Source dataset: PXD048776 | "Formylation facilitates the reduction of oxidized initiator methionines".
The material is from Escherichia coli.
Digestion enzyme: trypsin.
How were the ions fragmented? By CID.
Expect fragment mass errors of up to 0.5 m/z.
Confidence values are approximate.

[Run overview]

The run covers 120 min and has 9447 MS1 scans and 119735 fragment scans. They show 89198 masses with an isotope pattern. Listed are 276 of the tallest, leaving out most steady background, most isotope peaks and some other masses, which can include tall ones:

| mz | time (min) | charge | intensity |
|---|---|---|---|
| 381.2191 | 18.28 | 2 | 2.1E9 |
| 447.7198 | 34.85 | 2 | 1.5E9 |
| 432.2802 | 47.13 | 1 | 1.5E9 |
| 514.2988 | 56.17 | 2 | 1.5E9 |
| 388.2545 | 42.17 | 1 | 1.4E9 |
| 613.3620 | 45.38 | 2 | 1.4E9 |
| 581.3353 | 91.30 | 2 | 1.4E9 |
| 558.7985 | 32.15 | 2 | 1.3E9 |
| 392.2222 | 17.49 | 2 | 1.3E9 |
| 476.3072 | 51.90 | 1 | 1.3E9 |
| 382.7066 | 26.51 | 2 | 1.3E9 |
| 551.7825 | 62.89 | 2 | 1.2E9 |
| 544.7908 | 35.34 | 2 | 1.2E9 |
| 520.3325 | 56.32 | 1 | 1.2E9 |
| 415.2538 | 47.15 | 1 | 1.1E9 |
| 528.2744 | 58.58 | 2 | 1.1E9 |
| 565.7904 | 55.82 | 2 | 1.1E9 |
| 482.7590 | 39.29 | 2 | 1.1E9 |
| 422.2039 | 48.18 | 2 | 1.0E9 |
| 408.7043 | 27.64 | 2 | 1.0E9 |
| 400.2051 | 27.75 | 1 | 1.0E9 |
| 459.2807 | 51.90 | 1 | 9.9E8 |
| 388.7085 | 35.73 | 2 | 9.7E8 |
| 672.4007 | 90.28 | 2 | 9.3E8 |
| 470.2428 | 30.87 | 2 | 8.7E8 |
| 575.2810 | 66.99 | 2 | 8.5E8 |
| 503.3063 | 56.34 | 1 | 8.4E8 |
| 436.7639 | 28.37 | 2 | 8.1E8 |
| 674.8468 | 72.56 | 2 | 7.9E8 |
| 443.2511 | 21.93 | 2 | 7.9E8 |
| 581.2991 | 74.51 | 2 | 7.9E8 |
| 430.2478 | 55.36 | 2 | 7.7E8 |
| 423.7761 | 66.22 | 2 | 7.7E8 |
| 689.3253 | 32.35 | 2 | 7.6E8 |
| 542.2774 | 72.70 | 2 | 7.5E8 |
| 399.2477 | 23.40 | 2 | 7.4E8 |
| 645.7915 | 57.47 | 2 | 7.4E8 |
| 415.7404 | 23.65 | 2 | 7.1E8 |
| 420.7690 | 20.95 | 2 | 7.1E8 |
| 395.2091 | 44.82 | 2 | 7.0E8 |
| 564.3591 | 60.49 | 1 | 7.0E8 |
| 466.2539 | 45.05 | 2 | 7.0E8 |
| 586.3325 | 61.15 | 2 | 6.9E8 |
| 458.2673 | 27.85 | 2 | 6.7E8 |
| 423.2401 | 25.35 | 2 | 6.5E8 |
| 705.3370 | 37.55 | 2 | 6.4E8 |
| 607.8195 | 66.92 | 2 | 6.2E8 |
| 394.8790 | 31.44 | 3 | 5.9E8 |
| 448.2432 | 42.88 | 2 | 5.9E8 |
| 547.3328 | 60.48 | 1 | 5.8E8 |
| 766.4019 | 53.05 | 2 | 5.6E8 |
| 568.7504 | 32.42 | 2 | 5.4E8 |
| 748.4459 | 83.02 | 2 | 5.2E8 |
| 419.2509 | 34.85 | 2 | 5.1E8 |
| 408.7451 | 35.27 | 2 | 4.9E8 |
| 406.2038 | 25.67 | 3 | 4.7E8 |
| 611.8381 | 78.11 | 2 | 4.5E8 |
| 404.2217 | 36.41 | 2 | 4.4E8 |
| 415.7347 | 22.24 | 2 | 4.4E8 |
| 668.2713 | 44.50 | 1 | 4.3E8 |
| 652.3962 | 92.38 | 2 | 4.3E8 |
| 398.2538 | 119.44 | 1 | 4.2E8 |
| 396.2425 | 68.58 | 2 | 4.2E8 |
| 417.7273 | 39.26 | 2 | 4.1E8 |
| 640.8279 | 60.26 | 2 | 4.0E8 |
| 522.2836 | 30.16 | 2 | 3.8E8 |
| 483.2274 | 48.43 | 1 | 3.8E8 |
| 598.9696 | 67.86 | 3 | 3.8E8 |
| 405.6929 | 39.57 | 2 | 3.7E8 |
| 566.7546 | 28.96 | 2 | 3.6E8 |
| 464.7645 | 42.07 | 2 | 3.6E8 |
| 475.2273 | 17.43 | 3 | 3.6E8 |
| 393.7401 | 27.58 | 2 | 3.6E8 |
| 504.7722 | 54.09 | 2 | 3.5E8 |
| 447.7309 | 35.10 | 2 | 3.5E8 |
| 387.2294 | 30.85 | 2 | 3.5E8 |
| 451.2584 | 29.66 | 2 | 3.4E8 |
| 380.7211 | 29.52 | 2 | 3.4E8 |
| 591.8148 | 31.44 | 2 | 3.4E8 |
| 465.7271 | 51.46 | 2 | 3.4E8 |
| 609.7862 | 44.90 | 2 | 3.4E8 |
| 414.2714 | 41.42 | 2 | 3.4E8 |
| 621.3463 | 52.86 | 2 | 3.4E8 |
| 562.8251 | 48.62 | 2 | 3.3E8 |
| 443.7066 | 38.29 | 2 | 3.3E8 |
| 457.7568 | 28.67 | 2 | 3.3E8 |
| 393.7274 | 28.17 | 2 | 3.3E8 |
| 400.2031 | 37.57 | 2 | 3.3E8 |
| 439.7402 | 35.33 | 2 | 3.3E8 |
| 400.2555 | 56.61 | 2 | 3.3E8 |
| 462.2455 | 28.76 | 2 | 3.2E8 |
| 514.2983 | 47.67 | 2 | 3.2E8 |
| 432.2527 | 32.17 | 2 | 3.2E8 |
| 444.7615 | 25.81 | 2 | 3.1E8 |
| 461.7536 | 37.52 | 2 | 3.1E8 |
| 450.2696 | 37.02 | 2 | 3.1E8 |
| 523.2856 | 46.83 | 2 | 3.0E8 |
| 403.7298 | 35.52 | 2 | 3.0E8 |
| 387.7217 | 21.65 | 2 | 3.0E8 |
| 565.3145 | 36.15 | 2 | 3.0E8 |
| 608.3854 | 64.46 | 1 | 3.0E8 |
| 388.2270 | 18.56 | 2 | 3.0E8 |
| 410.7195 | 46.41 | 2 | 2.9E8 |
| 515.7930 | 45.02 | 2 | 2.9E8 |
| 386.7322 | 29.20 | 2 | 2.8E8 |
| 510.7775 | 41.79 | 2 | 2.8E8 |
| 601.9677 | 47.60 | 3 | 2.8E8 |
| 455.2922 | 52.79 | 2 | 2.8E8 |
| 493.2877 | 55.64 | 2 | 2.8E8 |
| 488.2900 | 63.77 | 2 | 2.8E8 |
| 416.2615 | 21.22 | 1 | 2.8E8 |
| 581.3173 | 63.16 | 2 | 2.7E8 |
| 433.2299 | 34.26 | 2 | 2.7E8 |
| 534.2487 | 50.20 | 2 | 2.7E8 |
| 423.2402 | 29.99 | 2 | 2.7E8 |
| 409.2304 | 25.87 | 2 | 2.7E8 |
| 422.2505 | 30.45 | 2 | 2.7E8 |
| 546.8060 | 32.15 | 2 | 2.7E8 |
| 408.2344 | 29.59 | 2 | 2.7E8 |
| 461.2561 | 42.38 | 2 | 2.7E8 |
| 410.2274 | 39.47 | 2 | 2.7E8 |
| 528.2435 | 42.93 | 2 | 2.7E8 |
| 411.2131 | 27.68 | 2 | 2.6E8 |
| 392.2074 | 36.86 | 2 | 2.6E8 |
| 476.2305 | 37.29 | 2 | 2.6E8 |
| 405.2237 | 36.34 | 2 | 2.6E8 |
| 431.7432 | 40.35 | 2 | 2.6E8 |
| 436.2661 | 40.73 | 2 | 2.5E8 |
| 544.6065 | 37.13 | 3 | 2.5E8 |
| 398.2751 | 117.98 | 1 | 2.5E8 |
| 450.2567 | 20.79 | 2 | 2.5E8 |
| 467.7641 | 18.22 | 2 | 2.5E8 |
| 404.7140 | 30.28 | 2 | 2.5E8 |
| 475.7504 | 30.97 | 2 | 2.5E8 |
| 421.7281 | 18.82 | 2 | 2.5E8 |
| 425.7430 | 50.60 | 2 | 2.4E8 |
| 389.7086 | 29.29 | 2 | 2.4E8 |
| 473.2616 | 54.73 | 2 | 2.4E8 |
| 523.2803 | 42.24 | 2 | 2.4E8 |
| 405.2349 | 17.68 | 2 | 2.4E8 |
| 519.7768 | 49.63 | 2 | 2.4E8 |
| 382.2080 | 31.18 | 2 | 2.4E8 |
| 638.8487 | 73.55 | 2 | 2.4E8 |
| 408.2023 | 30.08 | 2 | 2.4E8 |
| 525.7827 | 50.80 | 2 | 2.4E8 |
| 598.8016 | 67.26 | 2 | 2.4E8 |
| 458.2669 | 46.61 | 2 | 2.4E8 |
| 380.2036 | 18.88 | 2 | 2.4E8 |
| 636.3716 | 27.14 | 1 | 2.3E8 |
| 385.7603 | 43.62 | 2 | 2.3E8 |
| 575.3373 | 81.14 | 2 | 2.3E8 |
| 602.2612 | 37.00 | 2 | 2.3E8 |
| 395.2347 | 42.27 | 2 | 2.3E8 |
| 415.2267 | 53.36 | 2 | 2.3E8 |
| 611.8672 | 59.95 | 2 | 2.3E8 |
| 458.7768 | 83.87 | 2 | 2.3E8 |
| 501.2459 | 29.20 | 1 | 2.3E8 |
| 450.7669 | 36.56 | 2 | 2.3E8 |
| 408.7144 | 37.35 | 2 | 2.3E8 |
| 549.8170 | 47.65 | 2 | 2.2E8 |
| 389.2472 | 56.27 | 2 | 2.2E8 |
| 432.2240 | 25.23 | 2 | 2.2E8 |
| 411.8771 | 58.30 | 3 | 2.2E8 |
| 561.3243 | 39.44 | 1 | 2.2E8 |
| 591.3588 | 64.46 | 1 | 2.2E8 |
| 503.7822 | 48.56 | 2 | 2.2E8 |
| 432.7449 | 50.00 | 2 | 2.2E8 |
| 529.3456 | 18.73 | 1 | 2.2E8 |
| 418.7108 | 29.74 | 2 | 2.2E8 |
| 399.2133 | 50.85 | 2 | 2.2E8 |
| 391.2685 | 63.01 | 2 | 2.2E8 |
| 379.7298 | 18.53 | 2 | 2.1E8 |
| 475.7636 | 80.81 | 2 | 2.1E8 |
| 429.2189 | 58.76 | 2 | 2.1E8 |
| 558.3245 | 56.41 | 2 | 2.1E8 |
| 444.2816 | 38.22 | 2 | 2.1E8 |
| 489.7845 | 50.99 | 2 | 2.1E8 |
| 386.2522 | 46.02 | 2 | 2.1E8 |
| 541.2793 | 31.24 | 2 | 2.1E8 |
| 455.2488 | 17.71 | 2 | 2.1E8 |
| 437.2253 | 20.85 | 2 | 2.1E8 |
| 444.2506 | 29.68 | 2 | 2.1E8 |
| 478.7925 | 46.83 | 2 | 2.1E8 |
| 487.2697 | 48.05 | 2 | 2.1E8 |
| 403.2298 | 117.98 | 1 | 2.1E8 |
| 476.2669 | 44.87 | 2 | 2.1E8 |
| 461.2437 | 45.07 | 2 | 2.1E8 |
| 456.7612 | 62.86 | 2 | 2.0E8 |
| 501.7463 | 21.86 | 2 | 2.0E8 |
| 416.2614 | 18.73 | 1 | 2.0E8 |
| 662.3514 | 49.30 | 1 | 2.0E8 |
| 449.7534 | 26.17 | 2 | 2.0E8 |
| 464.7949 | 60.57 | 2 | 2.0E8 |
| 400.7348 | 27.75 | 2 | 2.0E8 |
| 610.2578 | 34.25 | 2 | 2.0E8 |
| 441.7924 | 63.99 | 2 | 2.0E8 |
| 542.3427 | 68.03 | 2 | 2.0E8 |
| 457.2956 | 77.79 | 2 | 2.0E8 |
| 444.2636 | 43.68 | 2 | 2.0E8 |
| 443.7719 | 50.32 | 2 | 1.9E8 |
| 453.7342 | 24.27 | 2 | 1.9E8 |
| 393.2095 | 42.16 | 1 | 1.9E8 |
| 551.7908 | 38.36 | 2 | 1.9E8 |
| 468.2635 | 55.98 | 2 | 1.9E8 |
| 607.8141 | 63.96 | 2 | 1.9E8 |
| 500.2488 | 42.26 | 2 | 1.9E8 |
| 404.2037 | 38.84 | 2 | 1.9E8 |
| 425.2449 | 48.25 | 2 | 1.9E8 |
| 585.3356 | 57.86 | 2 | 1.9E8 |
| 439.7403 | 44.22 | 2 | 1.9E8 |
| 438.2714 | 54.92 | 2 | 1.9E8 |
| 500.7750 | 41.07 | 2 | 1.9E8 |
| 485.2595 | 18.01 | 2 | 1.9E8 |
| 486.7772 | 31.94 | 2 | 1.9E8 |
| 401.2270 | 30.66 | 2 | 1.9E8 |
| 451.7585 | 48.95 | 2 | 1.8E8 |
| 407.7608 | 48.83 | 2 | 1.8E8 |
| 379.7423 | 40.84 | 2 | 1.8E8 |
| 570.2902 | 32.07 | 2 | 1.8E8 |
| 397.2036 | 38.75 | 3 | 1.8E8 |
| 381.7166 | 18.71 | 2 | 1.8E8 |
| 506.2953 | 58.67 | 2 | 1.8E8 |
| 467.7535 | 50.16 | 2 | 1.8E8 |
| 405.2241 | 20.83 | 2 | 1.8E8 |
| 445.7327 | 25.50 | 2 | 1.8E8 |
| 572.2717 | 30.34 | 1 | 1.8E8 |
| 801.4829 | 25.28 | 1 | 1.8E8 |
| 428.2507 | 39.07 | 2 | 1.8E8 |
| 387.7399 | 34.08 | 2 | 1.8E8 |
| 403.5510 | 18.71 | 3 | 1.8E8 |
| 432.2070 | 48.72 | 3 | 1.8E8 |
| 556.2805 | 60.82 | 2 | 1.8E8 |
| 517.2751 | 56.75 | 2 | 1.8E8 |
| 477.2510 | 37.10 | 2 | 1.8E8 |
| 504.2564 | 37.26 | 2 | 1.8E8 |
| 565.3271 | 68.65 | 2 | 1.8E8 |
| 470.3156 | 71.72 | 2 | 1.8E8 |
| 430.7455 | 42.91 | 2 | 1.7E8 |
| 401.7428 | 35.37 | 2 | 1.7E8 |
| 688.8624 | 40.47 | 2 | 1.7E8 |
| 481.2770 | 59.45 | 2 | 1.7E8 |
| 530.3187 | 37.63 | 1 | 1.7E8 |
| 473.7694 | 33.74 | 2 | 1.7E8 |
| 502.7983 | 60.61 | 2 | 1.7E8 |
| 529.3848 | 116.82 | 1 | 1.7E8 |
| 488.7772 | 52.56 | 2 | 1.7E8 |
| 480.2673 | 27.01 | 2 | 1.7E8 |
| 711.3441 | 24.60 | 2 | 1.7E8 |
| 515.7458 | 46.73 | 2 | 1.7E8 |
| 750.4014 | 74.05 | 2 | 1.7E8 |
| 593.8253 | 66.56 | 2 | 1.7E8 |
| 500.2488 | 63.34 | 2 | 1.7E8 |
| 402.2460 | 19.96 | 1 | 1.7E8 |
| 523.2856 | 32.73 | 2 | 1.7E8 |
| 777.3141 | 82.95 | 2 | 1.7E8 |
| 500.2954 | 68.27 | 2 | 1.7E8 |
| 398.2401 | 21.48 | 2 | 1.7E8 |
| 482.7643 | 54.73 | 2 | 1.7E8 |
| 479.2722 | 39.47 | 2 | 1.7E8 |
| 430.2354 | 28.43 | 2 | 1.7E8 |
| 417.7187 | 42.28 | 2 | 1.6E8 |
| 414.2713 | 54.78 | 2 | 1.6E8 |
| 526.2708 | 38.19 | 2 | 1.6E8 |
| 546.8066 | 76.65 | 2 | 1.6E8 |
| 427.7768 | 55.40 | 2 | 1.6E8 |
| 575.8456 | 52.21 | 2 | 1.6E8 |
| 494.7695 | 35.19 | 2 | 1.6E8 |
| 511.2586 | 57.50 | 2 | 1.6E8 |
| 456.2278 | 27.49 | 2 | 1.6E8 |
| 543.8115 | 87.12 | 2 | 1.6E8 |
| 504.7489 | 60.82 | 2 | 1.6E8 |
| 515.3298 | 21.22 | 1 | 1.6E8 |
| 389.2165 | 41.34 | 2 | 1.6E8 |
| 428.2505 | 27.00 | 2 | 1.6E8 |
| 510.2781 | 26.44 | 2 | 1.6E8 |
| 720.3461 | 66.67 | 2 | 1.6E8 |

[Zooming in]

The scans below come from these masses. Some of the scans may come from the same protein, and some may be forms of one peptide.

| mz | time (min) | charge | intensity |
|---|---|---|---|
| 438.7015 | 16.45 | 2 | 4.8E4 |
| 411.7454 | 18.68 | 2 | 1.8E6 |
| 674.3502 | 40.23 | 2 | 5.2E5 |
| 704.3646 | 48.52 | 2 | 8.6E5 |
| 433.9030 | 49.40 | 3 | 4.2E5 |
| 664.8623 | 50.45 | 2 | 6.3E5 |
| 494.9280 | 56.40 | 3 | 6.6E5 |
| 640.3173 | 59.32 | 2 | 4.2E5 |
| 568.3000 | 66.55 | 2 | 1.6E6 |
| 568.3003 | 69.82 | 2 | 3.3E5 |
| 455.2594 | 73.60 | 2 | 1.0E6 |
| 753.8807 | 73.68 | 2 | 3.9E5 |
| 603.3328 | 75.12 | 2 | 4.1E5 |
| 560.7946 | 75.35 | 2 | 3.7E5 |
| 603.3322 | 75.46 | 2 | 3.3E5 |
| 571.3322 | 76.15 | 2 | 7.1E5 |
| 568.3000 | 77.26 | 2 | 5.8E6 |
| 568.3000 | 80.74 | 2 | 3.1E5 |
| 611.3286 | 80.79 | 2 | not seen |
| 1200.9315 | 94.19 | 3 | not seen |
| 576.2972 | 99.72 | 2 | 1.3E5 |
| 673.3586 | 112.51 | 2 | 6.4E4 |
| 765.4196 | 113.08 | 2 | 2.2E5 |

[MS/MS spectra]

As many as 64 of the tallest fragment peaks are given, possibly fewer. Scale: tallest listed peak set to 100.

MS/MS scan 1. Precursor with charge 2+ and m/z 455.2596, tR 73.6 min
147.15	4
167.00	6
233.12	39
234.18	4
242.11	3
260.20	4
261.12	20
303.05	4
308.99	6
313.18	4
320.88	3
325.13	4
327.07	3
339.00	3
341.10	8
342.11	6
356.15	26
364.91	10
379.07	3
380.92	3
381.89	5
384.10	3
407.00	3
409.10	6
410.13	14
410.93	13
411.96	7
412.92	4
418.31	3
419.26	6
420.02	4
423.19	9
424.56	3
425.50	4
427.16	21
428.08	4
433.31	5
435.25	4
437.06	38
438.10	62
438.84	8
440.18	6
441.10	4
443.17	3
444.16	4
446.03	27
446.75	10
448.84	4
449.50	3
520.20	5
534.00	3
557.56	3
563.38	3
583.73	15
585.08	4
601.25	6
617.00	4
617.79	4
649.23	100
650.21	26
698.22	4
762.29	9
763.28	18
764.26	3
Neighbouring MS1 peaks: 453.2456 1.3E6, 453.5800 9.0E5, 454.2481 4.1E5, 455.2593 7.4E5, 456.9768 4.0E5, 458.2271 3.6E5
Best match: FLEM(ox)LLK (95%)
Protein: L-seryl-tRNA(Sec) selenium transferase (selA, P0A822)
Ions assigned: {"147.15": "y1", "233.12": "a2", "242.11": "y2-H2O", "260.20": "y2", "261.12": "b2", "356.15": "y3-NH3", "446.03": "prec-H2O++", "520.20": "y4", "649.23": "y5", "762.29": "y6", "763.28": "b6", "764.26": "b6 isotope"}

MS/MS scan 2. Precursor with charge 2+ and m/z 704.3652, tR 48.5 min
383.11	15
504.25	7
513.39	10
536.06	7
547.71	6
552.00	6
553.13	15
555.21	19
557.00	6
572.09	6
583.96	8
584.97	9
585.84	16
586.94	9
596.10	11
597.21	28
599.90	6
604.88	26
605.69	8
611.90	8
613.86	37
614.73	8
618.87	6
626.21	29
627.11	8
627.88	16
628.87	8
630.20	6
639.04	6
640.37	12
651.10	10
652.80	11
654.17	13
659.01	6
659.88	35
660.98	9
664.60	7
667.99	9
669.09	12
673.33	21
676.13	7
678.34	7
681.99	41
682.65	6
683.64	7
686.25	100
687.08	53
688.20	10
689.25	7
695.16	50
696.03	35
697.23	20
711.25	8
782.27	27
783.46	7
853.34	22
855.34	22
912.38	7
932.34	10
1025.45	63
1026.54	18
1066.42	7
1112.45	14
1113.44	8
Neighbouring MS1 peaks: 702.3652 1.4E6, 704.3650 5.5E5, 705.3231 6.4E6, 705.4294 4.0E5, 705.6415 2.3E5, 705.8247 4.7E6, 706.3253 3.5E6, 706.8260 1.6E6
Best match: KGGVNVAAGTGISNY (99%)
Protein: Pyruvate dehydrogenase E1 component (aceE, P0AFG9)
Ions assigned: {"383.11": "y3", "513.39": "b12++", "536.06": "y5-NH3", "553.13": "y5", "555.21": "b6", "613.86": "b14++", "626.21": "b7", "627.11": "b7 isotope", "654.17": "y6", "695.16": "prec-H2O++", "711.25": "y7", "782.27": "y8", "783.46": "y8 isotope", "853.34": "y9", "855.34": "b10", "912.38": "b11", "1025.45": "b12", "1026.54": "b12 isotope", "1066.42": "y11", "1112.45": "b13", "1113.44": "b13 isotope"}

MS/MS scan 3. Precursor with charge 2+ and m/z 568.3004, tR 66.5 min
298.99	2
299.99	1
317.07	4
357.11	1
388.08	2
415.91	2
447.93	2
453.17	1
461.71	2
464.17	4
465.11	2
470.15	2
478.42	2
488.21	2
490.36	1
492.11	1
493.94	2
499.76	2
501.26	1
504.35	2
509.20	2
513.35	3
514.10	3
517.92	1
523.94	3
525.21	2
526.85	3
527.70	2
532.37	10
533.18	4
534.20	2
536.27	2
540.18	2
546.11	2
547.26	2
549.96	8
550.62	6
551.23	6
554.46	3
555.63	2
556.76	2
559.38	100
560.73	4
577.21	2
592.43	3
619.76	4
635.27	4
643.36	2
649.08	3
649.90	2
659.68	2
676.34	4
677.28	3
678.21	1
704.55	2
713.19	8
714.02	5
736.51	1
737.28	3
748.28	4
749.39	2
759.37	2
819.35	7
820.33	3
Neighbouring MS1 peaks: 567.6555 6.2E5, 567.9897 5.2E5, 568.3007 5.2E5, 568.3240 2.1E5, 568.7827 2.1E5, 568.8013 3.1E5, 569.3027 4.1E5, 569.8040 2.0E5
Best match: W(ox)NAIM(ox)TVLR (35%)
Protein: Pyruvate dehydrogenase E1 component (aceE, P0AFG9), if the peptide is right
Ions assigned: {"317.07": "b2", "470.15": "y4-H2O", "559.38": "prec-H2O++", "635.27": "y5", "748.28": "y6", "819.35": "y7"}

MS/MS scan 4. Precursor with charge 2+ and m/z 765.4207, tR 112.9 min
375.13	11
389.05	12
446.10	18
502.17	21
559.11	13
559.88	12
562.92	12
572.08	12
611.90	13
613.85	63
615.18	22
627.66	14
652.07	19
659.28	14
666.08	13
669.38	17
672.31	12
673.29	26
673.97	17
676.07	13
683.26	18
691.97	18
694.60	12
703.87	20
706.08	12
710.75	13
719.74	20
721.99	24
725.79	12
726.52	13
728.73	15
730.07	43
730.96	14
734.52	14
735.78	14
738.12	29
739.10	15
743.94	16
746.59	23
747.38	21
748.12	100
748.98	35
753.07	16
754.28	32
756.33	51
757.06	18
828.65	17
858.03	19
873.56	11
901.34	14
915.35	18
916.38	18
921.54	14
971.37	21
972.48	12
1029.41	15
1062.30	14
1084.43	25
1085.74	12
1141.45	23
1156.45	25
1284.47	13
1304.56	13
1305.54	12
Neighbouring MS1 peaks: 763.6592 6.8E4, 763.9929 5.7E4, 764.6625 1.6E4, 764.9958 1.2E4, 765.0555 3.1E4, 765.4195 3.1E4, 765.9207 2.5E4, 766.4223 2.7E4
Best match: (+26)-AQYLIDQLLAEAR (90%)
Protein: Pyruvate dehydrogenase E1 component (aceE, P0AFG9)
Ions assigned: {"375.13": "y3", "389.05": "b3", "446.10": "y4", "502.17": "b4", "559.11": "y5", "615.18": "b5", "672.31": "y6", "730.07": "b6", "730.96": "b6 isotope", "756.33": "prec-H2O++", "915.35": "y8", "971.37": "b8", "972.48": "b8 isotope", "1084.43": "b9", "1141.45": "y10", "1284.47": "b11", "1304.56": "y11", "1305.54": "y11 isotope"}

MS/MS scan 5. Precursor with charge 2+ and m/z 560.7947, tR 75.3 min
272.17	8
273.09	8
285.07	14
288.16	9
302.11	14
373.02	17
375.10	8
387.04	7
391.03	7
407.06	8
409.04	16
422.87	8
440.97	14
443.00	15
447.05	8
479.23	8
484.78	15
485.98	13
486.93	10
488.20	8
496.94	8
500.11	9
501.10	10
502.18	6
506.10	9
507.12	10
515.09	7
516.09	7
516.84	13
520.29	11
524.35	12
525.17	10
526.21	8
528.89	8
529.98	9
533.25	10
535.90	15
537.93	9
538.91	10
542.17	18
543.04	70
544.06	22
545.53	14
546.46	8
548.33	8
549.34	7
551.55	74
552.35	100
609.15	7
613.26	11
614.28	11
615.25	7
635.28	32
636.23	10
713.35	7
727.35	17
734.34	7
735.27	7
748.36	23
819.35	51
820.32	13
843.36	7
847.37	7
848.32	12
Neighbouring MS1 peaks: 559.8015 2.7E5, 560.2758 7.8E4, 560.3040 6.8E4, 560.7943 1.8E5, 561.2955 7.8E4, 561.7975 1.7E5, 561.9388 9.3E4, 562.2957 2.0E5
Best match: WN(deam)AIM(ox)TVLR (95%)
Protein: Pyruvate dehydrogenase E1 component (aceE, P0AFG9)
Ions assigned: {"285.07": "b2-NH3", "288.16": "y2", "302.11": "b2", "373.02": "b3", "387.04": "y3", "488.20": "y4", "551.55": "prec-H2O++", "635.28": "y5", "636.23": "y5 isotope", "734.34": "b6", "748.36": "y6", "819.35": "y7", "820.32": "y7 isotope"}

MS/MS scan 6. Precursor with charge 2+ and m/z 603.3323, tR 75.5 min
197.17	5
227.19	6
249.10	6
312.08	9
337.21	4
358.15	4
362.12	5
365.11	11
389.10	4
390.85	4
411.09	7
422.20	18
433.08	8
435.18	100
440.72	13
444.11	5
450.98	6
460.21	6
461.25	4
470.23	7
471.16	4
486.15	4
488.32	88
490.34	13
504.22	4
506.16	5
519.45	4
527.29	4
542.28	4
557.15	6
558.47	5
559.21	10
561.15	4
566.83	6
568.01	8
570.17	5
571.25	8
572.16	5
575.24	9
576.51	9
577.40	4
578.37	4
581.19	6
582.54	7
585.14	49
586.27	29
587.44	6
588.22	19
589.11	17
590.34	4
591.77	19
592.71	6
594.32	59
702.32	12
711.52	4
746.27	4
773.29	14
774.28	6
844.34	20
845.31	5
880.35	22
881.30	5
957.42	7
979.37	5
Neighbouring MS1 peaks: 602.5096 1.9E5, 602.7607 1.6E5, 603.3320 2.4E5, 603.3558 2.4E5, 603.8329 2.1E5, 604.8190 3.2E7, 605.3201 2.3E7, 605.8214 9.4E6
Best match: M(ox)TLAALEATLR (99%)
Protein: L-seryl-tRNA(Sec) selenium transferase (selA, P0A822)
Ions assigned: {"249.10": "b2", "362.12": "b3", "389.10": "y3", "433.08": "b4", "460.21": "y4", "486.15": "b5-H2O", "504.22": "b5", "571.25": "y5-H2O", "594.32": "prec-H2O++", "702.32": "y6", "746.27": "b7", "773.29": "y7", "774.28": "y7 isotope", "844.34": "y8", "845.31": "y8 isotope", "957.42": "y9"}

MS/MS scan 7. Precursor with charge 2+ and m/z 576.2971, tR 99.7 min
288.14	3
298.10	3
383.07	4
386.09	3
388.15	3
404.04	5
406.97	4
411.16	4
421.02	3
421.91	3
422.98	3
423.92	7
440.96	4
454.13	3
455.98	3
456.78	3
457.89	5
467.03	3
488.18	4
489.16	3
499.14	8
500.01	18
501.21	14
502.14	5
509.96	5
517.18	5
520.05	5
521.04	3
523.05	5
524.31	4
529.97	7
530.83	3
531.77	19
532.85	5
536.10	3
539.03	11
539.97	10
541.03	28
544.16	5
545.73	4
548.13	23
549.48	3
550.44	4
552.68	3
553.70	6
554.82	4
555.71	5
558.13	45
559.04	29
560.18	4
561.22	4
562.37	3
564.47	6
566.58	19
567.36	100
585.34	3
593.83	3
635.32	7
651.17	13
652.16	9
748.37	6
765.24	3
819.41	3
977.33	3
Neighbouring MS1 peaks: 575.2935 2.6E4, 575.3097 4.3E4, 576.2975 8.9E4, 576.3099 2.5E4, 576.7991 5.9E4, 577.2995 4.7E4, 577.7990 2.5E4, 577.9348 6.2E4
Against scan 5, the neutral mass is about 31.00 Da heavier. The peaks in common include scan 5's y2, y4, y5 and y7. Shifted by that mass: that scan's b3 to 404.04, b6 to 765.24.
Best match: W(diox)NAIM(ox)TVLR (90%)
Protein: Pyruvate dehydrogenase E1 component (aceE, P0AFG9)
Ions assigned: {"288.14": "y2", "386.09": "b3-H2O", "404.04": "b3", "488.18": "y4", "499.14": "b4-H2O", "500.01": "b4-NH3", "517.18": "b4", "567.36": "prec-H2O++", "635.32": "y5", "765.24": "b6", "819.41": "y7", "977.33": "b8"}

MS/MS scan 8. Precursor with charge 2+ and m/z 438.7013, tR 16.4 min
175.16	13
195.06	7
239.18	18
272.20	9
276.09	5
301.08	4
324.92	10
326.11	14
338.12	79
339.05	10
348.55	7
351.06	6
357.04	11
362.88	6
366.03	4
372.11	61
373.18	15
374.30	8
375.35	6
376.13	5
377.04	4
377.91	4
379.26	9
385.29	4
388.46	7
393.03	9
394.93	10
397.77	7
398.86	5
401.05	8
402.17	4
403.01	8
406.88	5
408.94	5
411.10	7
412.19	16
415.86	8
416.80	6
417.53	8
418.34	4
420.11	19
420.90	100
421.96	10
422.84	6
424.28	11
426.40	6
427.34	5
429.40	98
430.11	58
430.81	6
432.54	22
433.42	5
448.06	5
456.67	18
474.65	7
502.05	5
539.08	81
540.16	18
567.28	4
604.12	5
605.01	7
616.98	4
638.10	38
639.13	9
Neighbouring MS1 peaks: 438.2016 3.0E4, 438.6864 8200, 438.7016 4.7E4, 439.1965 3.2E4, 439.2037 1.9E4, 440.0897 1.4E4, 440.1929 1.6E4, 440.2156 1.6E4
Best match: THANDYR (98%)
Protein: L-seryl-tRNA(Sec) selenium transferase (selA, P0A822)
Ions assigned: {"175.16": "y1", "239.18": "b2", "338.12": "y2", "424.28": "b4", "429.40": "prec-H2O++", "539.08": "b5", "540.16": "b5 isotope", "567.28": "y4", "638.10": "y5", "639.13": "y5 isotope"}

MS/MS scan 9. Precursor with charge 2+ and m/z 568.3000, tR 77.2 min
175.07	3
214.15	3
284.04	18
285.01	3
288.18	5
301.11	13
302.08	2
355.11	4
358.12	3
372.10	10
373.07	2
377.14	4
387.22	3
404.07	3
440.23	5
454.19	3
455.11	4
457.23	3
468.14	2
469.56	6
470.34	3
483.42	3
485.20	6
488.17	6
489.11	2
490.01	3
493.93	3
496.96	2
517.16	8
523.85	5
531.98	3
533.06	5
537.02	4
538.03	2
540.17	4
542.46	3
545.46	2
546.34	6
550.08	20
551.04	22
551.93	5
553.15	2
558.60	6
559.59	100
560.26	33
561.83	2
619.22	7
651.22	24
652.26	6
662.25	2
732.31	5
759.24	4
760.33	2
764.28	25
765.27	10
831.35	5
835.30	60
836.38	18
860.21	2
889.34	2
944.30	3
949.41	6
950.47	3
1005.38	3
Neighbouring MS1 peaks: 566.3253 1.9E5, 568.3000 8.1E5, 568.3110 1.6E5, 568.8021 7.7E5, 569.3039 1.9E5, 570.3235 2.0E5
Compared with scan 5, the neutral mass is about 15.01 Da heavier. Shared peaks include scan 5's y2, y3 and y4.
Best match: WNAIM(diox)TVLR (90%)
Protein: Pyruvate dehydrogenase E1 component (aceE, P0AFG9)
Ions assigned: {"175.07": "y1", "284.04": "b2-NH3", "288.18": "y2", "301.11": "b2", "355.11": "b3-NH3", "372.10": "b3", "373.07": "b3 isotope", "387.22": "y3", "468.14": "b4-NH3", "485.20": "b4", "488.17": "y4", "489.11": "y4 isotope", "559.59": "prec-H2O++", "560.26": "prec-NH3++", "651.22": "y5", "652.26": "y5 isotope", "764.28": "y6", "765.27": "y6 isotope", "831.35": "b7-NH3", "835.30": "y7", "836.38": "y7 isotope", "944.30": "b8-NH3", "949.41": "y8", "950.47": "y8 isotope"}

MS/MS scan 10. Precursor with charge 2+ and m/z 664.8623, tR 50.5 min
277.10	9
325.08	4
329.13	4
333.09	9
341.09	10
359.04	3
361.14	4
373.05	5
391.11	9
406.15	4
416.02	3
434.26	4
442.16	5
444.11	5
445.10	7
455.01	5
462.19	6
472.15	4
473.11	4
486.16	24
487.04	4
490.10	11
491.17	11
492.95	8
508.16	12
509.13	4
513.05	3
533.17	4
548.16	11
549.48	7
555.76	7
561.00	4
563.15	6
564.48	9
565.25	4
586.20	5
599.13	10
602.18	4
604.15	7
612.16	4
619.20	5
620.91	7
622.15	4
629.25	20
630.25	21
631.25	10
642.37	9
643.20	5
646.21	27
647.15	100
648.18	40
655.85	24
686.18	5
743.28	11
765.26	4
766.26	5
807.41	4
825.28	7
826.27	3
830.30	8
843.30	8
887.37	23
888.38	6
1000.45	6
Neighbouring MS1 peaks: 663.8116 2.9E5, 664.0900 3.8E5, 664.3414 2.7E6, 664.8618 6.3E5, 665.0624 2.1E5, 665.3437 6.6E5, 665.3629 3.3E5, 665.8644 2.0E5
Best match: LSQIGSGSLPVDR (99%)
Protein: L-seryl-tRNA(Sec) selenium transferase (selA, P0A822)
Ions assigned: {"329.13": "b3", "442.16": "b4", "444.11": "y9++", "486.16": "y4", "487.04": "y4 isotope", "586.20": "b6", "599.13": "y5 or y12-H2O++", "655.85": "prec-H2O++", "686.18": "y6", "743.28": "y7", "825.28": "b9-H2O", "830.30": "y8", "843.30": "b9", "887.37": "y9", "888.38": "y9 isotope", "1000.45": "y10"}

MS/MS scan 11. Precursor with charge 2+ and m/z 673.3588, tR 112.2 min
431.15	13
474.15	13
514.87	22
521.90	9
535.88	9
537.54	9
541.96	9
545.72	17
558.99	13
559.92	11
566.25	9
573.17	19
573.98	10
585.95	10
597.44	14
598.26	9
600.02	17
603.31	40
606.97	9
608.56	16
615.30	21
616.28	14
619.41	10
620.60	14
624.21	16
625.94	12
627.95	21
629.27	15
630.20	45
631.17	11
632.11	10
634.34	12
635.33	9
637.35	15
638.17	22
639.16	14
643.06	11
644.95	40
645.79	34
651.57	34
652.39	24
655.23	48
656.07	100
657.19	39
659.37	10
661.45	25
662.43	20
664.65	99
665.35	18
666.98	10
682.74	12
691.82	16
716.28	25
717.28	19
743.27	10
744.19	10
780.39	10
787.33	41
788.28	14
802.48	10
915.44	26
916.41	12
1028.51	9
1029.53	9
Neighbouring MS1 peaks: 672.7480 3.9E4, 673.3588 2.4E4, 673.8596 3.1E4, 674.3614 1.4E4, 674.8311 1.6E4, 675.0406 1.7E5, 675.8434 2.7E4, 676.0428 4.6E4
Best match: DW(ox)LQAIESVIR (90%)
Protein: Pyruvate dehydrogenase E1 component (aceE, P0AFG9)
Ions assigned: {"431.15": "b3", "474.15": "y4", "514.87": "y9++", "603.31": "y5", "630.20": "b5", "631.17": "b5 isotope", "664.65": "prec-H2O++", "716.28": "y6", "743.27": "b6", "787.33": "y7", "788.28": "y7 isotope", "915.44": "y8", "916.41": "y8 isotope", "1028.51": "y9"}

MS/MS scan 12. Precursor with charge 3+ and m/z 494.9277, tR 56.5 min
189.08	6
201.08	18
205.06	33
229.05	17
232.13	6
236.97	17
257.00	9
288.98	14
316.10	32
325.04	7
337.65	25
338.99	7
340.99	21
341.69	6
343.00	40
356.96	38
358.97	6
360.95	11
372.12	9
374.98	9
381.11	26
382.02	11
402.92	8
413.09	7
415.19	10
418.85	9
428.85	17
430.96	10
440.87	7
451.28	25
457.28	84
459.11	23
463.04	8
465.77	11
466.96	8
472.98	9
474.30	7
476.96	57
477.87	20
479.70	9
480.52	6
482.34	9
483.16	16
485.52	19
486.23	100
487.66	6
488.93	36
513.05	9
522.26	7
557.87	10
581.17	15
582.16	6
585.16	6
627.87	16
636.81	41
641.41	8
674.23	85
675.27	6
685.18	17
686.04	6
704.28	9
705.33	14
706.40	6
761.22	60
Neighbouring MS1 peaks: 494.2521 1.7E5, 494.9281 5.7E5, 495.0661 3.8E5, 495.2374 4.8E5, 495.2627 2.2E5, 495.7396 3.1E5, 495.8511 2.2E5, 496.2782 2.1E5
Best match: LPSAALTFTPHDGR (99%)
Protein: L-seryl-tRNA(Sec) selenium transferase (selA, P0A822)
Ions assigned: {"232.13": "y2", "341.69": "y6++", "415.19": "y7++", "465.77": "y8++", "488.93": "prec-H2O+++", "522.26": "y9++", "557.87": "y10++", "581.17": "y5", "582.16": "y5 isotope", "636.81": "y12++"}

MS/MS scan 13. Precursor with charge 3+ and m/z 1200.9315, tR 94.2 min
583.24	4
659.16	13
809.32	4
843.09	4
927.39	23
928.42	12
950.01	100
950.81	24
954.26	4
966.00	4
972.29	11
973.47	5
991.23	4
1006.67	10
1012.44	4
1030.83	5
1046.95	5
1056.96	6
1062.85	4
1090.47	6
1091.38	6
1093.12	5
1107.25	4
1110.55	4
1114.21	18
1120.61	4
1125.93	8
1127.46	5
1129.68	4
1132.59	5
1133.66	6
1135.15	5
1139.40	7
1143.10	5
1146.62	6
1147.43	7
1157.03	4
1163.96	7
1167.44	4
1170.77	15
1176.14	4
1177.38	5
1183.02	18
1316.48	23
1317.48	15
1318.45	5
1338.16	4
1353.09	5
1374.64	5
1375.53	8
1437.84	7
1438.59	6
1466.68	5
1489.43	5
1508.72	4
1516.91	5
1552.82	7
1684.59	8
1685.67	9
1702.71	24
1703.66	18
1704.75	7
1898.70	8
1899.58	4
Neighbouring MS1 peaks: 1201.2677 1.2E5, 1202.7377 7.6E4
Best match: GGVNVAAGTGISNYINTIPVEEQPEYPGNLELER (90%)
Protein: Pyruvate dehydrogenase E1 component (aceE, P0AFG9)
Ions assigned: {"659.16": "y5", "927.39": "y8", "928.42": "y8 isotope", "950.01": "b20++", "1006.67": "y17++", "1056.96": "y18++", "1090.47": "y9", "1114.21": "y19++", "1143.10": "b23++", "1170.77": "y20++", "1183.02": "b24-H2O++ or b24-NH3++", "1316.48": "y11", "1317.48": "y11 isotope", "1374.64": "b15", "1437.84": "y25++", "1516.91": "y27++", "1702.71": "y14 or b18"}

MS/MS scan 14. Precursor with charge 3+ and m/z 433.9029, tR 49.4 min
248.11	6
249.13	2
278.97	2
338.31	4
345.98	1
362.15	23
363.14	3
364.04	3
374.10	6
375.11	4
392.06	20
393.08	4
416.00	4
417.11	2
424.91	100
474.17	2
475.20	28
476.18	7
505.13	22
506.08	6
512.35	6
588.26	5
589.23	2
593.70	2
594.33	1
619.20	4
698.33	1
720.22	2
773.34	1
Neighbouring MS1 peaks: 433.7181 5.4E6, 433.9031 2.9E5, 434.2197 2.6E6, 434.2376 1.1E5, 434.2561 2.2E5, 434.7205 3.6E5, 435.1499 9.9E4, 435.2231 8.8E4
Best match: LYLHPEALSEK (90%)
Protein: L-seryl-tRNA(Sec) selenium transferase (selA, P0A822)
Ions assigned: {"362.15": "a3", "512.35": "y9++"}

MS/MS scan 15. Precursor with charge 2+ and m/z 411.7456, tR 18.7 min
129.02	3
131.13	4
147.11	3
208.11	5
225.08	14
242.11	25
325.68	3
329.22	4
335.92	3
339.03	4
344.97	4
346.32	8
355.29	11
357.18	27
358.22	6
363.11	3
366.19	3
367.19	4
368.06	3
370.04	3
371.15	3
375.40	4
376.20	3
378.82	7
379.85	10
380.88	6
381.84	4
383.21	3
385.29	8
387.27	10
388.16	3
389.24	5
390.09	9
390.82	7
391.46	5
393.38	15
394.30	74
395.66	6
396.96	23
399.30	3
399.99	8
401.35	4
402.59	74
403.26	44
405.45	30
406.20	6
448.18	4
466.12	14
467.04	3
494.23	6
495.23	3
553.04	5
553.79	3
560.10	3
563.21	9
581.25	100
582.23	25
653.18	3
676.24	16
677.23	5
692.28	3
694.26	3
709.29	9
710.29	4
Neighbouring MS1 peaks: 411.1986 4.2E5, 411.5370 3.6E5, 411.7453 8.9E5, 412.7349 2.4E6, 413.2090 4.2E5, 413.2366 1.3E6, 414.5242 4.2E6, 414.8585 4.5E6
Best match: LQSHPLK (99%)
Protein: L-seryl-tRNA(Sec) selenium transferase (selA, P0A822)
Ions assigned: {"129.02": "y1-H2O", "147.11": "y1", "225.08": "b2-NH3", "242.11": "b2", "329.22": "b3", "355.29": "y6++", "357.18": "y3", "358.22": "y3 isotope", "402.59": "prec-H2O++", "448.18": "b4-H2O", "466.12": "b4", "467.04": "b4 isotope", "494.23": "y4", "563.21": "b5", "581.25": "y5", "582.23": "y5 isotope", "676.24": "b6", "677.23": "b6 isotope", "692.28": "y6-NH3", "709.29": "y6", "710.29": "y6 isotope"}

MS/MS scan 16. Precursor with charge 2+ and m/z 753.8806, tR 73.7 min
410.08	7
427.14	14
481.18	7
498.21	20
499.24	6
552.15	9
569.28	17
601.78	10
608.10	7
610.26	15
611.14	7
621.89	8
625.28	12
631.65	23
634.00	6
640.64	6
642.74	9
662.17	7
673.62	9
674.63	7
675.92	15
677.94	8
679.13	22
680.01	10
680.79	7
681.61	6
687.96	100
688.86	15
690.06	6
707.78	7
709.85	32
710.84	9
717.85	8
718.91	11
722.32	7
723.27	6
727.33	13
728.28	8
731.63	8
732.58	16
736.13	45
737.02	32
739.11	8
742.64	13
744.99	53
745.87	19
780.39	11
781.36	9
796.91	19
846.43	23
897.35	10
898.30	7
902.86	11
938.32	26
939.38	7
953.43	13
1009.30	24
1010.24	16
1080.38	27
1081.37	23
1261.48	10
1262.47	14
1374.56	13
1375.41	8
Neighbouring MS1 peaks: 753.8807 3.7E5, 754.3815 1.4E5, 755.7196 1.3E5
Best match: GGVNVAAGTGISNYIN (99%)
Protein: Pyruvate dehydrogenase E1 component (aceE, P0AFG9)
Ions assigned: {"410.08": "b5-NH3", "427.14": "b5", "481.18": "b6-NH3", "498.21": "b6", "499.24": "b6 isotope", "552.15": "b7-NH3", "569.28": "b7", "608.10": "b8-H2O", "610.26": "y5", "611.14": "y5 isotope", "723.27": "y6", "727.33": "b9", "744.99": "prec-H2O++", "780.39": "y7", "897.35": "b11", "938.32": "y9", "939.38": "y9 isotope", "1009.30": "y10", "1010.24": "y10 isotope", "1080.38": "y11 or b13-H2O", "1261.48": "b14", "1374.56": "b15", "1375.41": "b15 isotope"}

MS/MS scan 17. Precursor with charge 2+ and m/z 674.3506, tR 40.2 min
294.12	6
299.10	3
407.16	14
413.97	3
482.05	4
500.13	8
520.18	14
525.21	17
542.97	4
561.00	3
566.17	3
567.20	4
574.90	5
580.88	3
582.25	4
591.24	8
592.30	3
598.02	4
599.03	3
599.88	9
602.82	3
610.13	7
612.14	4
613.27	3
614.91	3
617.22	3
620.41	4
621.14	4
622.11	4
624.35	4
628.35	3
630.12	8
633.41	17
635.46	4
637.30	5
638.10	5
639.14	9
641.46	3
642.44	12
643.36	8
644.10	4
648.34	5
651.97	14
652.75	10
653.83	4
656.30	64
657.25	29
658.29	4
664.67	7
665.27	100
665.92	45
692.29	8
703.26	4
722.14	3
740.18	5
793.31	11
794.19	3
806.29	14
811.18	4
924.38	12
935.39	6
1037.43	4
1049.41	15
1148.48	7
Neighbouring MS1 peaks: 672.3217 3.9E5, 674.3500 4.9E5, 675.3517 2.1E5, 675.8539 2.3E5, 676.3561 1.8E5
Best match: QAVNENTALLM(ox)K (99%)
Protein: L-seryl-tRNA(Sec) selenium transferase (selA, P0A822)
Ions assigned: {"294.12": "y2", "299.10": "b3", "407.16": "y3", "520.18": "y4", "525.21": "b5-NH3 or y9++", "591.24": "y5", "592.30": "y5 isotope", "639.14": "b6-NH3", "656.30": "b6", "657.25": "b6 isotope", "665.27": "prec-H2O++", "692.29": "y6", "740.18": "b7-NH3", "806.29": "y7", "811.18": "b8-NH3", "924.38": "b9-NH3", "935.39": "y8", "1037.43": "b10-NH3", "1049.41": "y9", "1148.48": "y10"}

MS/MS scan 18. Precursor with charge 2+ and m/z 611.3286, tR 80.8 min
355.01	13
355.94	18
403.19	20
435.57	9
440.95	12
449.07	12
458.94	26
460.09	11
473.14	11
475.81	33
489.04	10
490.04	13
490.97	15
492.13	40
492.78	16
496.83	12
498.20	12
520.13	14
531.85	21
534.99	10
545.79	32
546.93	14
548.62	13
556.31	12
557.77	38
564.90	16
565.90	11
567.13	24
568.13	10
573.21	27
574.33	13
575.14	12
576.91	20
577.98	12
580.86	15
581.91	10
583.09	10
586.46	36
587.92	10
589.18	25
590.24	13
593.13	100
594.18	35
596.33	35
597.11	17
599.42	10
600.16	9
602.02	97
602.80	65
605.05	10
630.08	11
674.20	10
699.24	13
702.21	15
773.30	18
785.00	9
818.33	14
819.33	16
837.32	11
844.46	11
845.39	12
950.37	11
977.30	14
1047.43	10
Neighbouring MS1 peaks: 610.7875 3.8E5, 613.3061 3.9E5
Best match: M(diox)TLAALEATLR (50%)
Protein: L-seryl-tRNA(Sec) selenium transferase (selA, P0A822), if the peptide is right
Ions assigned: {"449.07": "b4", "520.13": "b5", "589.18": "y5", "602.02": "prec-H2O++", "773.30": "y7", "844.46": "y8", "1047.43": "b10"}

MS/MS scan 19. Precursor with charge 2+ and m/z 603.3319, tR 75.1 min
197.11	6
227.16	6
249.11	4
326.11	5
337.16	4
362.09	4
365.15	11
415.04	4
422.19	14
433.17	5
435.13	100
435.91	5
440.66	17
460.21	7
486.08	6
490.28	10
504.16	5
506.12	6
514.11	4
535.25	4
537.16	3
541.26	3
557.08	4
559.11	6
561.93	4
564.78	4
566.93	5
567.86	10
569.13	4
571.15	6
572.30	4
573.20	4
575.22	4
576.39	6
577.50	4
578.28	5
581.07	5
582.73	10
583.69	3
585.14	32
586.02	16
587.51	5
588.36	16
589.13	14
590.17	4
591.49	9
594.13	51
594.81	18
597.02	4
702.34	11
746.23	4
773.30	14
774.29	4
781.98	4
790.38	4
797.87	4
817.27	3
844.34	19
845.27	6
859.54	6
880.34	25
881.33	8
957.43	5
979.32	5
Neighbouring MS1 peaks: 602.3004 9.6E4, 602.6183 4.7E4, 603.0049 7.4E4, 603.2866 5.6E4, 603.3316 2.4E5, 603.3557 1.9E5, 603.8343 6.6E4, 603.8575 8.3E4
Same precursor as scan 6 and at about the same time. Recurring here: scan 6's b4, b5, b7, y4, y6, y7, y8 and y9.
Best match: M(ox)TLAALEATLR (99%)
Protein: L-seryl-tRNA(Sec) selenium transferase (selA, P0A822)
Ions assigned: {"249.11": "b2", "362.09": "b3", "415.04": "b4-H2O", "433.17": "b4", "460.21": "y4", "486.08": "b5-H2O", "504.16": "b5", "571.15": "y5-H2O", "594.13": "prec-H2O++", "702.34": "y6", "746.23": "b7", "773.30": "y7", "774.29": "y7 isotope", "817.27": "b8", "844.34": "y8", "845.27": "y8 isotope", "957.43": "y9"}

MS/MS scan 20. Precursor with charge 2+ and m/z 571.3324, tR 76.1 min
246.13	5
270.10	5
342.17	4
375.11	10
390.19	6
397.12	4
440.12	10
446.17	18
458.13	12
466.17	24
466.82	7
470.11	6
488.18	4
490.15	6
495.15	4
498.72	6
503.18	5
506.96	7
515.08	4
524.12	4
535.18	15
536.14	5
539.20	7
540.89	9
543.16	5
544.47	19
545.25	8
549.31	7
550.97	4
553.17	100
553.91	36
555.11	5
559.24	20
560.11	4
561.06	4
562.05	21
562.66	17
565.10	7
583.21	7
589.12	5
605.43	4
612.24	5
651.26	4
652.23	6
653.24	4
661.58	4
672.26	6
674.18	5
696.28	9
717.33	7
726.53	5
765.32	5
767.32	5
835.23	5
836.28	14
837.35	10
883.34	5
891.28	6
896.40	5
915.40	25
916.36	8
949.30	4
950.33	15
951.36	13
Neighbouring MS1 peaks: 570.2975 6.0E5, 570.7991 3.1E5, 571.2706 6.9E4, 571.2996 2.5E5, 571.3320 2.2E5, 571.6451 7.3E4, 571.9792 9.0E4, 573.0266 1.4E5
Compared with scan 4, this peptide measures about 388.18 Da lighter. The peaks in common include scan 4's y3, y4, y5, y6 and y8. Moved by the same mass: scan 4's b6 to 342.17 (b3 here), b8 to 583.21 (b5 here), b9 to 696.28 (b6 here), b11 to 896.40 (b8 here).
Best match: LIDQLLAEAR (99%)
Protein: Pyruvate dehydrogenase E1 component (aceE, P0AFG9)
Ions assigned: {"246.13": "y2", "342.17": "b3", "375.11": "y3", "446.17": "y4", "458.13": "y8++", "470.11": "b4", "559.24": "y5", "560.11": "y5 isotope", "583.21": "b5", "672.26": "y6", "696.28": "b6", "767.32": "b7", "896.40": "b8", "915.40": "y8", "916.36": "y8 isotope"}

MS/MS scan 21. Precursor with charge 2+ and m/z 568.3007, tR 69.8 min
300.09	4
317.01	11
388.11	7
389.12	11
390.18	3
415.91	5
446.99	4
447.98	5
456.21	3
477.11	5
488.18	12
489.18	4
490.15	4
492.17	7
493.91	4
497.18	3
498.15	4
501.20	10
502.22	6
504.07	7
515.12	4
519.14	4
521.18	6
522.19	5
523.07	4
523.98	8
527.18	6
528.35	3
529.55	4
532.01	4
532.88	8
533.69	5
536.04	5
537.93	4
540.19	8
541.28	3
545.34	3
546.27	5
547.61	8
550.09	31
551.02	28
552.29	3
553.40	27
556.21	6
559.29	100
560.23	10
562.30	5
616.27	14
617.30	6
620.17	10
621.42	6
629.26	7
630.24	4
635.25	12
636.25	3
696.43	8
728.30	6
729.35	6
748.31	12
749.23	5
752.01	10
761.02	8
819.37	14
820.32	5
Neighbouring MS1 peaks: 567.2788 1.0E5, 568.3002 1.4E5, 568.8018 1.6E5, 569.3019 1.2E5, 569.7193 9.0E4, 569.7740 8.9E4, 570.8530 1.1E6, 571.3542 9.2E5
Best match: W(ox)NAIM(ox)TVLR (45%)
Protein: Pyruvate dehydrogenase E1 component (aceE, P0AFG9), if the peptide is right
Ions assigned: {"300.09": "b2-NH3", "317.01": "b2", "388.11": "b3", "488.18": "y4", "489.18": "y4 isotope", "501.20": "b4", "559.29": "prec-H2O++", "620.17": "a5", "635.25": "y5", "636.25": "y5 isotope", "748.31": "y6", "819.37": "y7"}

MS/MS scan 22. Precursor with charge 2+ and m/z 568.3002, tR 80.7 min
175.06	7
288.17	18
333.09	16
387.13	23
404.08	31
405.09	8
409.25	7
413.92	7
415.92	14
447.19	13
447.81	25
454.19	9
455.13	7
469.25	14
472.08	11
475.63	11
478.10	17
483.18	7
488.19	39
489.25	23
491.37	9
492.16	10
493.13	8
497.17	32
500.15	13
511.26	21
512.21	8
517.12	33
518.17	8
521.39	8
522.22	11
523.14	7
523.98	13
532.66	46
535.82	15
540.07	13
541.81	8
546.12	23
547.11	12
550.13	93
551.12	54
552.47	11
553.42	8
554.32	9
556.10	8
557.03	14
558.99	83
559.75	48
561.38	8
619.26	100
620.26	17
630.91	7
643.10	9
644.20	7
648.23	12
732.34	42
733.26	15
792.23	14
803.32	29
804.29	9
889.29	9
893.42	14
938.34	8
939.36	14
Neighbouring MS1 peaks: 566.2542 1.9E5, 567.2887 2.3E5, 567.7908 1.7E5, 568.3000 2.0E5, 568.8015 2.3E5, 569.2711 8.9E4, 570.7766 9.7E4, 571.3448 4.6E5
Same precursor as scan 9, but 4 min later. A modification may sit on another residue here, which would move the fragments between the two sites. Recurring here: scan 9's y1, y2, y3 and y4.
Best match: W(diox)NAIMTVLR (85%)
Protein: Pyruvate dehydrogenase E1 component (aceE, P0AFG9)
Ions assigned: {"175.06": "y1", "288.17": "y2", "333.09": "b2", "387.13": "y3", "404.08": "b3", "405.09": "b3 isotope", "488.19": "y4", "500.15": "b4-NH3", "517.12": "b4", "518.17": "b4 isotope", "558.99": "prec-H2O++", "619.26": "y5", "620.26": "y5 isotope", "648.23": "b5", "732.34": "y6", "733.26": "y6 isotope", "803.32": "y7", "804.29": "y7 isotope"}

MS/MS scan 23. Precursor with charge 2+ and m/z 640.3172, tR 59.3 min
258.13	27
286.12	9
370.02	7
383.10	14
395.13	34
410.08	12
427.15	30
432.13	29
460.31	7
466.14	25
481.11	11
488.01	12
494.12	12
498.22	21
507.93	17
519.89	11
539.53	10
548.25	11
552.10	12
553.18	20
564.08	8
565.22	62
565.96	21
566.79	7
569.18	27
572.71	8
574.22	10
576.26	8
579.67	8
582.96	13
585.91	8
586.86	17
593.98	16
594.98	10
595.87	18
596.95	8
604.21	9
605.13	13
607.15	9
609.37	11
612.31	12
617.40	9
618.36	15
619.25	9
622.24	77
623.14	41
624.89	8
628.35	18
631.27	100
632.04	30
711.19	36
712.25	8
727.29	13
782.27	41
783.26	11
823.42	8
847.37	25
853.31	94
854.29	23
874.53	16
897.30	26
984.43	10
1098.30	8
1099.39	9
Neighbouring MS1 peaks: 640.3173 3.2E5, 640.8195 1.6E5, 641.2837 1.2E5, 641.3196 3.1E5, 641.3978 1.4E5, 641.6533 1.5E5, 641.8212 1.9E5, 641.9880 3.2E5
Against scan 2, this peptide measures about 128.10 Da lighter. Recurring here: that scan's y3, y5, y7, y8 and y9. Moved by the same mass: that scan's b6 to 427.15 (b5 here), b7 to 498.22 (b6 here), b10 to 727.29 (b9 here), b12 to 897.30 (b11 here), b13 to 984.43 (b12 here).
Best match: GGVNVAAGTGISNY (99%)
Protein: Pyruvate dehydrogenase E1 component (aceE, P0AFG9)
Ions assigned: {"383.10": "y3", "410.08": "b5-NH3", "427.15": "b5", "481.11": "b6-NH3", "498.22": "b6", "552.10": "b7-NH3", "553.18": "y5", "569.18": "b7", "631.27": "prec-H2O++", "711.19": "y7", "712.25": "y7 isotope", "727.29": "b9", "782.27": "y8", "783.26": "y8 isotope", "853.31": "y9", "854.29": "y9 isotope", "897.30": "b11", "984.43": "b12"}

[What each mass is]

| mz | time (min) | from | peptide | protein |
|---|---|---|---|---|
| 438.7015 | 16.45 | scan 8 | THANDYR | selA |
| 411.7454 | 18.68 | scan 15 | LQSHPLK | selA |
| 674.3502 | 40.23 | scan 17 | QAVNENTALLM(ox)K | selA |
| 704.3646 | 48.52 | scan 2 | KGGVNVAAGTGISNY | aceE |
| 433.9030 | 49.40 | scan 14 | LYLHPEALSEK | selA |
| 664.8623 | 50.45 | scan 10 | LSQIGSGSLPVDR | selA |
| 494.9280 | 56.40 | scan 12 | LPSAALTFTPHDGR | selA |
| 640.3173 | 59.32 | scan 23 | GGVNVAAGTGISNY | aceE |
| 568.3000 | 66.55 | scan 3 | W(ox)NAIM(ox)TVLR (only a guess) | aceE, if the peptide is right |
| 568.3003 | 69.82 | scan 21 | W(ox)NAIM(ox)TVLR (only a guess) | aceE, if the peptide is right |
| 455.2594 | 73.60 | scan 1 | FLEM(ox)LLK | selA |
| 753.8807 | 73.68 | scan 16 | GGVNVAAGTGISNYIN | aceE |
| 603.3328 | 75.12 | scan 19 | M(ox)TLAALEATLR | selA |
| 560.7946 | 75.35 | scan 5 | WN(deam)AIM(ox)TVLR | aceE |
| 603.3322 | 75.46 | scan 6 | M(ox)TLAALEATLR | selA |
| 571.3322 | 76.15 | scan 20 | LIDQLLAEAR | aceE |
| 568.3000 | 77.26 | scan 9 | WNAIM(diox)TVLR | aceE |
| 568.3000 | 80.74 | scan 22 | W(diox)NAIMTVLR | aceE |
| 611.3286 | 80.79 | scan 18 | M(diox)TLAALEATLR (only a guess) | selA, if the peptide is right |
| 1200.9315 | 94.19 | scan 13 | GGVNVAAGTGISNYINTIPVEEQPEYPGNLELER | aceE |
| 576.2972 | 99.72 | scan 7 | W(diox)NAIM(ox)TVLR | aceE |
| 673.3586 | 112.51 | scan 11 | DW(ox)LQAIESVIR | aceE |
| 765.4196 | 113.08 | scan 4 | (+26)-AQYLIDQLLAEAR | aceE |

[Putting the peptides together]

- Scans 1, 6, 8, 10, 12, 14, 15, 17 and 19: 8 peptides of L-seryl-tRNA(Sec) selenium transferase (selA, P0A822). These scans cover residues 206-224, 315-321, 329-350, 391-417 and 457-463 of its 463 residues. Scan 18 may belong here too.
- Scans 2, 4, 5, 7, 9, 11, 13, 16, 20, 22 and 23: 8 peptides of Pyruvate dehydrogenase E1 component (aceE, P0AFG9). These scans cover residues 16-26, 33-80 and 88-96 of its 887 residues. Scans 3 and 21 may belong here too.